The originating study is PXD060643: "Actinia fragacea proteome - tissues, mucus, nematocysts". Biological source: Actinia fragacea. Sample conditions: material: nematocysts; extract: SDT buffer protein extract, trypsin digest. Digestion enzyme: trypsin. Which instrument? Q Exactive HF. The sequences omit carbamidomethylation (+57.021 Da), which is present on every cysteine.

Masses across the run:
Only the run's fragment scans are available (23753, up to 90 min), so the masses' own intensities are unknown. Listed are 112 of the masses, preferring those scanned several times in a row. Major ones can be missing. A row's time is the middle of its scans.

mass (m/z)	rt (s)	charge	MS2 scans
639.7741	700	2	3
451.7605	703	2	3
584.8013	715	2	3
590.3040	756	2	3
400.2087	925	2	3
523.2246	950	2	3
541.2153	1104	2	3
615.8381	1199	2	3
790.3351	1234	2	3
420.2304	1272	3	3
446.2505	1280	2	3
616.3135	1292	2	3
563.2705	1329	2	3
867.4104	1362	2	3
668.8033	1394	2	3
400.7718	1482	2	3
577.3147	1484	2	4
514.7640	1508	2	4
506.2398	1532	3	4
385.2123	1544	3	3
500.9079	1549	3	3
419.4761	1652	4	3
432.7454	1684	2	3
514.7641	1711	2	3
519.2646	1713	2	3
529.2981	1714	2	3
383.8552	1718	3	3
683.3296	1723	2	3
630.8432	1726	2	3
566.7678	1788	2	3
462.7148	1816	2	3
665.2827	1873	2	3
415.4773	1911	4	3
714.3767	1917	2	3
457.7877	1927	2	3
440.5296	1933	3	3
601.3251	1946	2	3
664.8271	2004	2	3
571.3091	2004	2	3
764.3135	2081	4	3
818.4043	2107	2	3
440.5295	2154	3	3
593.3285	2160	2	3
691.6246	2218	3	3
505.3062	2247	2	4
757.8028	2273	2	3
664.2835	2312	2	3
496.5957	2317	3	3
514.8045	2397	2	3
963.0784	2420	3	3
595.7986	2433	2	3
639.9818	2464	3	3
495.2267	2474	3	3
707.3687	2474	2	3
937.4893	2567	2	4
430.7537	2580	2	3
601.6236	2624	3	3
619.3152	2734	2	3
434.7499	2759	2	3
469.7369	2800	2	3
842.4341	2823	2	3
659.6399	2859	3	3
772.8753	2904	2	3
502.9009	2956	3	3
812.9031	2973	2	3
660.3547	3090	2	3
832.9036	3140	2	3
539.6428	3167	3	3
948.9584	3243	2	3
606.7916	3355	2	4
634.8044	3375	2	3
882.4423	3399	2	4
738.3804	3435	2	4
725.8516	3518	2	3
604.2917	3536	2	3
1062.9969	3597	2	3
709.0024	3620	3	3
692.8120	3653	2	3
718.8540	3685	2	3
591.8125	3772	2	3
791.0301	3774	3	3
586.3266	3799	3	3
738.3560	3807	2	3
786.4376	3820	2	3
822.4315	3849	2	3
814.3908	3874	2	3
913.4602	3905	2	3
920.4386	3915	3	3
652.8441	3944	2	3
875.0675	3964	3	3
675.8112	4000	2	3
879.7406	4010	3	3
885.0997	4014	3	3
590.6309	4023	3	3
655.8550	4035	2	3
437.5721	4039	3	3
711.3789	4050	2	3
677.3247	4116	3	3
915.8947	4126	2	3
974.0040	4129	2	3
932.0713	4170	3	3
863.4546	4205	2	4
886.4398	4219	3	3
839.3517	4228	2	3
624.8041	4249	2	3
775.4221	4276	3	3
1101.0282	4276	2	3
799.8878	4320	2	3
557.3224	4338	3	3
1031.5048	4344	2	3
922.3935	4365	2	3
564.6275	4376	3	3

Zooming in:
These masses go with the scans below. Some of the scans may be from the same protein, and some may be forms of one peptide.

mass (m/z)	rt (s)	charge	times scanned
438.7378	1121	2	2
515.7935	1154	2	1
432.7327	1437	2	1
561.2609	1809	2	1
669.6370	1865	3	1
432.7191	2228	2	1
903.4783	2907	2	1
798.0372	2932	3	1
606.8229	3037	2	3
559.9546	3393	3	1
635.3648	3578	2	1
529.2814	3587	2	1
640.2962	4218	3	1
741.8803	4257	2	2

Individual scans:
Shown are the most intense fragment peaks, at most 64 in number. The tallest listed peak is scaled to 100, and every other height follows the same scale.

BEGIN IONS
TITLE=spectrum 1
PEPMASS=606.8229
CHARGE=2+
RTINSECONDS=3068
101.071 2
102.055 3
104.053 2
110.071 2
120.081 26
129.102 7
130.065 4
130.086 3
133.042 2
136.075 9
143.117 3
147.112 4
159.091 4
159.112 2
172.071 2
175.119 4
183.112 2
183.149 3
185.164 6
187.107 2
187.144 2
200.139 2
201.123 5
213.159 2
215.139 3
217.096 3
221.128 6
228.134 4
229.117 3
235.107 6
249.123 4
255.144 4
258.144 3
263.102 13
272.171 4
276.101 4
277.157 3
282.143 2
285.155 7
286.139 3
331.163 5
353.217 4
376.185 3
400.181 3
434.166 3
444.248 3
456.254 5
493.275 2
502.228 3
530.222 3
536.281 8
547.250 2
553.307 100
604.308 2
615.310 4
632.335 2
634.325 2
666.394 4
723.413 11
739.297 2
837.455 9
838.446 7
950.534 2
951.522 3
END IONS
Candidate sequences:
1. FDLNGIPP[Oxidation]APR - 70%
Peaks accounted for: [(553.307, "y5"), (120.081, "imm(F)"), (263.102, "b2"), (723.413, "y7"), (837.455, "y8"), (536.281, "y5-NH3"), (285.155, "int LNG"), (235.107, "a2"), (456.254, "y4"), (201.123, "int DL-CO"), (272.171, "y2"), (175.119, "y1"), (666.394, "y6"), (228.134, "int LN"), (255.144, "y2-NH3"), (277.157, "y5 2+"), (229.117, "int DL"), (530.222, "b5-NH3"), (400.181, "int DLNG"), (376.185, "b3"), (950.534, "y9"), (547.250, "b5"), (282.143, "int PP[Oxidation]A"), (172.071, "int NG"), (200.139, "int LN-CO")]

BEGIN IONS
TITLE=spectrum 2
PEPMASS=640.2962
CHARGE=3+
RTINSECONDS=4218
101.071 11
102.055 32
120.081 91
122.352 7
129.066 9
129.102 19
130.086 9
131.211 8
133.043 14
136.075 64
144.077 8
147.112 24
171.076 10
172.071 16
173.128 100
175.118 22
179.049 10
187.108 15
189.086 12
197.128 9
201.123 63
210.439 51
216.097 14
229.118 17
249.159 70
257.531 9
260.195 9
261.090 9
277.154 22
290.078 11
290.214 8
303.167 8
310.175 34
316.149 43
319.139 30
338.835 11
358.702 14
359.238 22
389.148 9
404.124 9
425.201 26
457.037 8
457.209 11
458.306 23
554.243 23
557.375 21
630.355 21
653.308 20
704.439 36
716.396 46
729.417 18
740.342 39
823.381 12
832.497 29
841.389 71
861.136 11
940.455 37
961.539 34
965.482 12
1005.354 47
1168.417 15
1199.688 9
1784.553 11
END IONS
Candidate sequences:
1. SLDLFNCEVTSVEDYK - 99%
Peaks accounted for: [(173.128, "a2"), (120.081, "imm(F)"), (841.389, "y7"), (136.075, "imm(Y)"), (201.123, "b2"), (316.149, "b3"), (740.342, "y6"), (940.455, "y8"), (310.175, "y2"), (102.055, "imm(E)"), (425.201, "y3"), (147.112, "y1"), (554.243, "y4"), (653.308, "y5"), (129.102, "y1-H2O"), (229.118, "int LD"), (187.108, "int SV"), (133.043, "imm(C(cam))"), (189.086, "int TS"), (823.381, "y7-H2O"), (290.078, "int CE"), (171.076, "int TS-H2O"), (404.124, "int NCE"), (130.086, "y1-NH3"), (389.148, "int CEV")]

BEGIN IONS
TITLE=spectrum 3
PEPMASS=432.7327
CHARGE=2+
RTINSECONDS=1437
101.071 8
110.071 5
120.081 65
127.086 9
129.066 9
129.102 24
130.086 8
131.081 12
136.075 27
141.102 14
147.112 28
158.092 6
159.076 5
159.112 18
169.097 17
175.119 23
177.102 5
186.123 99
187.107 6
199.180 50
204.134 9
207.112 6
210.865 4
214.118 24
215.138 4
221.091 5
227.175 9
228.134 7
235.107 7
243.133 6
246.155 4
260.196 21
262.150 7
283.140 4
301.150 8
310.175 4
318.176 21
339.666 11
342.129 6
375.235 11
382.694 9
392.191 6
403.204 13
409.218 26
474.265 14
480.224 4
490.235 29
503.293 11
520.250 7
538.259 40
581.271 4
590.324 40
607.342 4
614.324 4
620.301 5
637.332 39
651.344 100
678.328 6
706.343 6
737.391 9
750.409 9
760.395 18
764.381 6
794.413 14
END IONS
Candidate sequences:
1. NVIEYAR - 99%
Peaks accounted for: [(651.344, "y5"), (186.123, "a2"), (538.259, "y4"), (136.075, "imm(Y)"), (409.218, "y3"), (214.118, "b2"), (175.119, "y1"), (750.409, "y6"), (520.250, "y4-H2O"), (158.092, "y1-NH3"), (392.191, "y3-NH3"), (246.155, "y2"), (310.175, "b3-NH3")]

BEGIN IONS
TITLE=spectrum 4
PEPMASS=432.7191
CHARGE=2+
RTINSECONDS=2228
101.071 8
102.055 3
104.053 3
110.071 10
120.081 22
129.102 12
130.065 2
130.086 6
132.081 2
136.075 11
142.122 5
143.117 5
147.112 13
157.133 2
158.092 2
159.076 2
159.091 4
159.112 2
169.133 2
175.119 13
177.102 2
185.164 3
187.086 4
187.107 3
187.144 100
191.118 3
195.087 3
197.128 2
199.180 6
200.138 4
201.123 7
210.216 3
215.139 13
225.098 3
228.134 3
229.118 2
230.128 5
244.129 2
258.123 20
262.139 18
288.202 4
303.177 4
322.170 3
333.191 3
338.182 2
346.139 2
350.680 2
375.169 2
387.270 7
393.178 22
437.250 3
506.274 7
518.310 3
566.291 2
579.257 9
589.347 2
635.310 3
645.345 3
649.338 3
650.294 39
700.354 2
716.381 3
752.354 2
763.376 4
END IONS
Candidate sequences:
1. TIAWMDK - 99%
Peaks accounted for: [(187.144, "a2"), (650.294, "y5"), (393.178, "y3"), (258.123, "int AW"), (262.139, "y2"), (147.112, "y1"), (215.139, "b2"), (129.102, "y1-H2O"), (579.257, "y4"), (130.086, "y1-NH3"), (230.128, "int AW-CO"), (159.091, "imm(W)"), (763.376, "y6"), (104.053, "imm(M)"), (244.129, "y2-H2O"), (375.169, "y3-H2O"), (197.128, "b2-H2O")]

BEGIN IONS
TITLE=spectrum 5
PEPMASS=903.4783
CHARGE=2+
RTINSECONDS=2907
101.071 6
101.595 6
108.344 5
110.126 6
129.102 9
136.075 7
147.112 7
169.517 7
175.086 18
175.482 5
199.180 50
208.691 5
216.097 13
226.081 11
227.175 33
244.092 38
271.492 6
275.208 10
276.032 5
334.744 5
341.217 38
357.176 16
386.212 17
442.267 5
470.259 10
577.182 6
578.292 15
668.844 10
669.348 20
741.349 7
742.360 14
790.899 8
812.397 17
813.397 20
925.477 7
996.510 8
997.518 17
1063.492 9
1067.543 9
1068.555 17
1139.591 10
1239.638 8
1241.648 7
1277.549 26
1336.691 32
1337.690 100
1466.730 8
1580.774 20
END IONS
Candidate sequences:
1. IINEPTAAAIAYGMDKK - 99%
Peaks accounted for: [(199.180, "a2"), (341.217, "b3"), (227.175, "b2"), (1336.691, "y13"), (812.397, "y7"), (357.176, "int INE"), (578.292, "y5"), (470.259, "b4"), (275.208, "y2"), (668.844, "y13 2+"), (129.102, "y1-H2O"), (1067.543, "y10"), (996.510, "y9"), (1239.638, "y12"), (147.112, "y1"), (136.075, "imm(Y)"), (741.349, "y6"), (925.477, "y8"), (442.267, "a4")]

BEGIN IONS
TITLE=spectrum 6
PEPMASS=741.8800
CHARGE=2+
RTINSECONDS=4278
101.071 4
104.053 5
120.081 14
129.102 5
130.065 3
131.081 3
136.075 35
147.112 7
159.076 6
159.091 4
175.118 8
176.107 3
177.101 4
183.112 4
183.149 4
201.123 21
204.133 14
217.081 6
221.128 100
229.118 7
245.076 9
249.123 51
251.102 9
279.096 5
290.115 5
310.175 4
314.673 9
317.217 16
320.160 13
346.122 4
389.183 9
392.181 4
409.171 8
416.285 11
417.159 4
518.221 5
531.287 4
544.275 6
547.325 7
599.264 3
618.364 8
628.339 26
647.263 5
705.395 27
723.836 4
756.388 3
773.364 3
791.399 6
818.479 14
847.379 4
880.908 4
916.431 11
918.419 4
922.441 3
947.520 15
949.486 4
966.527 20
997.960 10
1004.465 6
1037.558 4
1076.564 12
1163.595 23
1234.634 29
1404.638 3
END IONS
Candidate sequences:
1. TFAAEEISAM[Oxidation]VLGK - 90%
Peaks accounted for: [(221.128, "a2"), (249.123, "b2"), (1234.634, "y12"), (1163.595, "y11"), (201.123, "int IS"), (317.217, "y3"), (204.133, "y2"), (120.081, "imm(F)"), (320.160, "b3"), (416.285, "y4"), (147.112, "y1"), (159.076, "int SA"), (104.053, "imm(M)"), (129.102, "y1-H2O"), (183.112, "int IS-H2O"), (131.081, "int SA-CO")]

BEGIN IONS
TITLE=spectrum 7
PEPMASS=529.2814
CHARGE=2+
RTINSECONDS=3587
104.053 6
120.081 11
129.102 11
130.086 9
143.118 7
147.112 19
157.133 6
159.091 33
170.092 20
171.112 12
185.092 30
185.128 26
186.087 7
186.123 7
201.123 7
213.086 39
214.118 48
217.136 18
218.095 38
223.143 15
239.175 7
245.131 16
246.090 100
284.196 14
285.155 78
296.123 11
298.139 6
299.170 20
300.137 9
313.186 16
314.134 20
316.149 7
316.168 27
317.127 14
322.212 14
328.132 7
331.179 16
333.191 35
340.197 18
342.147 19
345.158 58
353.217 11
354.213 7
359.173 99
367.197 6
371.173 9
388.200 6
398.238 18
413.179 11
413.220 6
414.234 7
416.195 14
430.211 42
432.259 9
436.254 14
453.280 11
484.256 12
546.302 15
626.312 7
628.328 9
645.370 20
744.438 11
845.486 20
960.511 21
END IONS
Candidate sequences:
1. PDTVVNVWK - 90%
Peaks accounted for: [(213.086, "b2"), (333.191, "y2"), (159.091, "imm(W)"), (185.092, "a2"), (316.168, "y2-NH3"), (960.511, "y8"), (845.486, "y7"), (645.370, "y5"), (314.134, "b3"), (147.112, "y1"), (313.186, "int VVN"), (546.302, "y4"), (129.102, "y1-H2O"), (744.438, "y6"), (296.123, "b3-H2O"), (130.086, "y1-NH3"), (432.259, "y3"), (414.234, "int TVVN"), (626.312, "b6"), (316.149, "int DTV"), (298.139, "int DTV-H2O")]

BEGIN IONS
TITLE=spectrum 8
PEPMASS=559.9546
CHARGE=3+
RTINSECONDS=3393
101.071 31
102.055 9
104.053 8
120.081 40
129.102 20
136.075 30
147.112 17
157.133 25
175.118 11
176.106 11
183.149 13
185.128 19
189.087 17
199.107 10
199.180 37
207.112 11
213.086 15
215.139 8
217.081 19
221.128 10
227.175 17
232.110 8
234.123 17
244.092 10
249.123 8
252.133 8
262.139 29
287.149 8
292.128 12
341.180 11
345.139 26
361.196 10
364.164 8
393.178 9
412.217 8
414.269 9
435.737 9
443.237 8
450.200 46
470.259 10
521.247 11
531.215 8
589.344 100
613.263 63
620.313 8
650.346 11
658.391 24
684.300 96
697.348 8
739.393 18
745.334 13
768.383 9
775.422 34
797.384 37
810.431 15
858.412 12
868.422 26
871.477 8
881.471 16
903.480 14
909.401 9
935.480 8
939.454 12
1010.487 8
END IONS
Compared with scan 5, this peptide measures about 128.10 Da lighter. Shared peaks include that scan's b2, b4 and y1. Moved by the same mass: that scan's y5 to 450.200 (y4 here), y6 to 613.263 (y5 here), y7 to 684.300 (y6 here), y8 to 797.384 (y7 here), y9 to 868.422 (y8 here).
Candidate sequences:
1. IINEPTAAAIAYGMDK - 99%
Peaks accounted for: [(684.300, "y6"), (613.263, "y5"), (450.200, "y4"), (199.180, "a2"), (797.384, "y7"), (136.075, "imm(Y)"), (262.139, "y2"), (868.422, "y8"), (157.133, "int AI-CO"), (129.102, "y1-H2O"), (185.128, "int AI"), (739.393, "b7"), (147.112, "y1"), (227.175, "b2"), (881.471, "b9"), (810.431, "b8"), (939.454, "y9"), (292.128, "int AYG"), (650.346, "b6-H2O"), (341.180, "int PTAA"), (244.092, "int NE"), (470.259, "b4"), (199.107, "int PT"), (393.178, "y3"), (102.055, "imm(E)"), (412.217, "int PTAAA"), (1010.487, "y10"), (104.053, "imm(M)")]

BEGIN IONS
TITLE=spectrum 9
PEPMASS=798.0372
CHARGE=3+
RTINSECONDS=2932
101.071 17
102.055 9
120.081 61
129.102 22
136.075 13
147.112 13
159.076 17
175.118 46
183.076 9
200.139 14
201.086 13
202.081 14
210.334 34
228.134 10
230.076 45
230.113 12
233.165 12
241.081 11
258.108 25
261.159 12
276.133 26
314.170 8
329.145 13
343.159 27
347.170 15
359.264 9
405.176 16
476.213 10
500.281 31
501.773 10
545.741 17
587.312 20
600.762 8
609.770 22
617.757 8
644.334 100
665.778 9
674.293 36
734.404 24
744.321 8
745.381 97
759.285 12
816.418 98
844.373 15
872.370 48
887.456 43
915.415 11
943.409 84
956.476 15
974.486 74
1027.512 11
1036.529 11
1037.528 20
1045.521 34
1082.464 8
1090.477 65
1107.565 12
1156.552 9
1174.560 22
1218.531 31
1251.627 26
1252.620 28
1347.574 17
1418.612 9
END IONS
Candidate sequences: unknown

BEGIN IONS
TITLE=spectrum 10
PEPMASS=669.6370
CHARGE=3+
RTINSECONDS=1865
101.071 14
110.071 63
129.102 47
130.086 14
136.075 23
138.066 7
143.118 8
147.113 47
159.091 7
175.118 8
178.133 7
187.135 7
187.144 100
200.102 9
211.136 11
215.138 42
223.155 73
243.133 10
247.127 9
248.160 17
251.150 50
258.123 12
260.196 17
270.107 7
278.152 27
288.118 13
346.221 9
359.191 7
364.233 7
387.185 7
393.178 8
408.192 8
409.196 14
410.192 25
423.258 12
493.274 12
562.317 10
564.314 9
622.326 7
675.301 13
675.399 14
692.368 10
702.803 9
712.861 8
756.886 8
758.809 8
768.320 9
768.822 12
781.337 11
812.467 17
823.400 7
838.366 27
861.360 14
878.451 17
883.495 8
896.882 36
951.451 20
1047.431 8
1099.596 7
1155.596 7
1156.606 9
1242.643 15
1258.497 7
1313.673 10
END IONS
Candidate sequences:
1. TIAWMDKNHEASTEDMK - 99%
Peaks accounted for: [(187.144, "a2"), (110.071, "imm(H)"), (147.113, "y1"), (129.102, "y1-H2O"), (215.138, "b2"), (896.882, "y15 2+"), (278.152, "y2"), (861.360, "y14 2+"), (130.086, "y1-NH3"), (288.118, "int EAS"), (768.822, "y13 2+ isotope"), (781.337, "y7"), (768.320, "y13 2+"), (702.803, "y12 2+"), (393.178, "y3"), (1047.431, "y9"), (159.091, "imm(W)"), (270.107, "int EAS-H2O")]

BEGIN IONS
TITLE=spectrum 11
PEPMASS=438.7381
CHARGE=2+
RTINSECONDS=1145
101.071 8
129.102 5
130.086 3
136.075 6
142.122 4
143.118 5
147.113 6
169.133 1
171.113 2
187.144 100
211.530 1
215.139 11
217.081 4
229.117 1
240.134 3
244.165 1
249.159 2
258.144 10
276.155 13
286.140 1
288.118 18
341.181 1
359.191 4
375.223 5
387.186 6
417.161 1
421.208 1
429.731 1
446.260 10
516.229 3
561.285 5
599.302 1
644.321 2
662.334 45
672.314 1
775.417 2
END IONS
Candidate sequences:
1. TITDAVEK - 99%
Peaks accounted for: [(187.144, "a2"), (662.334, "y6"), (288.118, "int TDA"), (276.155, "y2"), (215.139, "b2"), (446.260, "y4"), (258.144, "y2-H2O"), (147.113, "y1"), (387.186, "int TDAV"), (129.102, "y1-H2O"), (561.285, "y5"), (375.223, "y3"), (143.118, "int AV-CO"), (217.081, "int TD"), (130.086, "y1-NH3"), (171.113, "int AV"), (775.417, "y7"), (644.321, "y6-H2O"), (429.731, "parent-H2O 2+"), (229.117, "int VE"), (286.140, "int DAV")]

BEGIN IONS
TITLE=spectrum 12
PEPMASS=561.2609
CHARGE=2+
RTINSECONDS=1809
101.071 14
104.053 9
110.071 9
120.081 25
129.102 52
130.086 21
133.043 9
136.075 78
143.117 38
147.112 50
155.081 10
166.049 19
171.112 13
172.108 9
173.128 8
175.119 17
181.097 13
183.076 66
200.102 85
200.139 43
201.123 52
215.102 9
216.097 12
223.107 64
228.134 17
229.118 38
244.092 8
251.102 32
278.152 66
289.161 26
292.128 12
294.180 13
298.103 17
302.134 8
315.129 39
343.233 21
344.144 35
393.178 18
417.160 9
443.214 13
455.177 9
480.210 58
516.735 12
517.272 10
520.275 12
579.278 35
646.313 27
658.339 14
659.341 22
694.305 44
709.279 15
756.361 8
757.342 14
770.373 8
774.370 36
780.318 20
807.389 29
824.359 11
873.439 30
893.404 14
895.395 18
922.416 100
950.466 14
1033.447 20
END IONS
Candidate sequences:
1. AQDLDVSDMK - 99%
Peaks accounted for: [(922.416, "y8"), (200.102, "b2"), (278.152, "y2"), (183.076, "b2-NH3"), (480.210, "y4"), (129.102, "y1-H2O"), (201.123, "int DL-CO"), (147.112, "y1"), (694.305, "y6"), (315.129, "b3"), (229.118, "int DL"), (344.144, "int DLD"), (579.278, "y5"), (807.389, "y7"), (130.086, "y1-NH3"), (1033.447, "y9-NH3"), (393.178, "y3"), (298.103, "b3-NH3"), (101.071, "imm(Q)"), (443.214, "int DLDV"), (516.735, "y9-H2O 2+"), (216.097, "int QD-CO"), (215.102, "int DV"), (172.108, "a2"), (417.160, "int DVSD"), (104.053, "imm(M)"), (244.092, "int QD"), (302.134, "int DVS")]

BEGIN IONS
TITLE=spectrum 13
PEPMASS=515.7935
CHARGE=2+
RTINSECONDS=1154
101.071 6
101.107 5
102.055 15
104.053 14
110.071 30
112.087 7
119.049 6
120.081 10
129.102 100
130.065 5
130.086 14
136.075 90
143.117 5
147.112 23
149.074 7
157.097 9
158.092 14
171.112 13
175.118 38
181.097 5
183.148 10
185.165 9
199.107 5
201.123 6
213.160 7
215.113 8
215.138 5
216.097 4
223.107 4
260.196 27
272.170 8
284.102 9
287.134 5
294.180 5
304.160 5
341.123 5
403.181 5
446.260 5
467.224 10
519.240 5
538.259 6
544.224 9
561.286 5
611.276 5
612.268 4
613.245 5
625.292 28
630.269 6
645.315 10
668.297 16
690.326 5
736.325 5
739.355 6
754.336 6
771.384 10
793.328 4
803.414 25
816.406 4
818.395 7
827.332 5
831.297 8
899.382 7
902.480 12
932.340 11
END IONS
Candidate sequences:
1. KVLEDADLK - 99%
Peaks accounted for: [(129.102, "y1-H2O"), (260.196, "y2"), (803.414, "y7"), (147.112, "y1"), (102.055, "imm(E)"), (130.086, "y1-NH3"), (902.480, "y8"), (771.384, "b7"), (690.326, "y6"), (101.107, "a1"), (561.286, "y5"), (446.260, "y4")]

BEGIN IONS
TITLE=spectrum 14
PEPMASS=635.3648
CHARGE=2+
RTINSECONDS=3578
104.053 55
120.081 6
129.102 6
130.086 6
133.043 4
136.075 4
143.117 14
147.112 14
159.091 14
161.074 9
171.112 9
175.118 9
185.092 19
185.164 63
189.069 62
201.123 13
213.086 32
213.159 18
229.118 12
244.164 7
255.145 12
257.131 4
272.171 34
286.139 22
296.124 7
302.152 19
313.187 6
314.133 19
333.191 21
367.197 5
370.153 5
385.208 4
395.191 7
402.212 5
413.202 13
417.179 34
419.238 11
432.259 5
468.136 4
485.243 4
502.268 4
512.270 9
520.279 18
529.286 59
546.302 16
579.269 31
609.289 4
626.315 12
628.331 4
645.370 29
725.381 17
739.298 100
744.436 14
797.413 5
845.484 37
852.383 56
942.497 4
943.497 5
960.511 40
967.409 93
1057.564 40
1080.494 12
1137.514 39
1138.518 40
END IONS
Compared with scan 7, the neutral mass is about 212.17 Da heavier. Recurring here: that scan's y1, y2, y3, y4, y5, y6, y7 and y8.
Candidate sequences:
1. VLPDTVVNVWK - 99%
Peaks accounted for: [(185.164, "a2"), (529.286, "y9 2+"), (1057.564, "y9"), (960.511, "y8"), (845.484, "y7"), (645.370, "y5"), (333.191, "y2"), (314.133, "int PDT"), (213.159, "b2"), (520.279, "y9-H2O 2+"), (546.302, "y4"), (159.091, "imm(W)"), (744.436, "y6"), (147.112, "y1"), (413.202, "int PDTV"), (626.315, "int PDTVVN"), (512.270, "int PDTVV"), (296.124, "int PDT-H2O"), (130.086, "y1-NH3"), (129.102, "y1-H2O"), (313.187, "int VVN"), (432.259, "y3"), (943.497, "y8-H2O isotope"), (942.497, "y8-H2O")]

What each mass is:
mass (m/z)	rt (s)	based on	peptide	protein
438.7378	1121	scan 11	TITDAVEK	Endoplasmic reticulum chaperone BIP (A0A6P8IAZ2)
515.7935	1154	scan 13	KVLEDADLK	Endoplasmic reticulum chaperone BIP (A0A6P8IAZ2)
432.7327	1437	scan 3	NVIEYAR	Beta-hexosaminidase (A0A6P8HD84)
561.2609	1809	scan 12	AQDLDVSDMK	Uncharacterized protein LOC116293369 (A0A6P8HJT9)
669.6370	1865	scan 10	TIAWMDKNHEASTEDMK	Endoplasmic reticulum chaperone BIP (A0A6P8IAZ2)
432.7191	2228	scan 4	TIAWMDK	Endoplasmic reticulum chaperone BIP (A0A6P8IAZ2)
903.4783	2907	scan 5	IINEPTAAAIAYGMDKK	Endoplasmic reticulum chaperone BIP (A0A6P8IAZ2)
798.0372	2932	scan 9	unknown	-
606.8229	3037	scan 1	FDLNGIPP[Oxidation]APR (uncertain)	Endoplasmic reticulum chaperone BIP (A0A6P8IAZ2), if the peptide is right
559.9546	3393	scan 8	IINEPTAAAIAYGMDK	Endoplasmic reticulum chaperone BIP (A0A6P8IAZ2)
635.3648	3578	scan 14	VLPDTVVNVWK	Beta-hexosaminidase (A0A6P8HD84)
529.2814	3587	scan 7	PDTVVNVWK	Beta-hexosaminidase (A0A6P8HD84)
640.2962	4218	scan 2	SLDLFNCEVTSVEDYK	Acidic leucine-rich nuclear phosphoprotein 32 family member B-like (A0A6P8HDY6)
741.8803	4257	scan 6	TFAAEEISAM[Oxidation]VLGK	Endoplasmic reticulum chaperone BIP (A0A6P8IAZ2)

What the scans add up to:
- Scans 3, 7 and 14: 3 peptides of Beta-hexosaminidase (LOC116287940, A0A6P8HD84, Actinia tenebrosa). These scans cover residues 260-266 and 402-412 of its 547 residues.
- Scans 4, 5, 6, 8, 10, 11 and 13: 7 peptides of Endoplasmic reticulum chaperone BIP (LOC116298213, A0A6P8IAZ2, Actinia tenebrosa). These scans cover residues 146-159, 205-221, 351-359 and 600-624 of its 669 residues. Scan 1 may belong here too.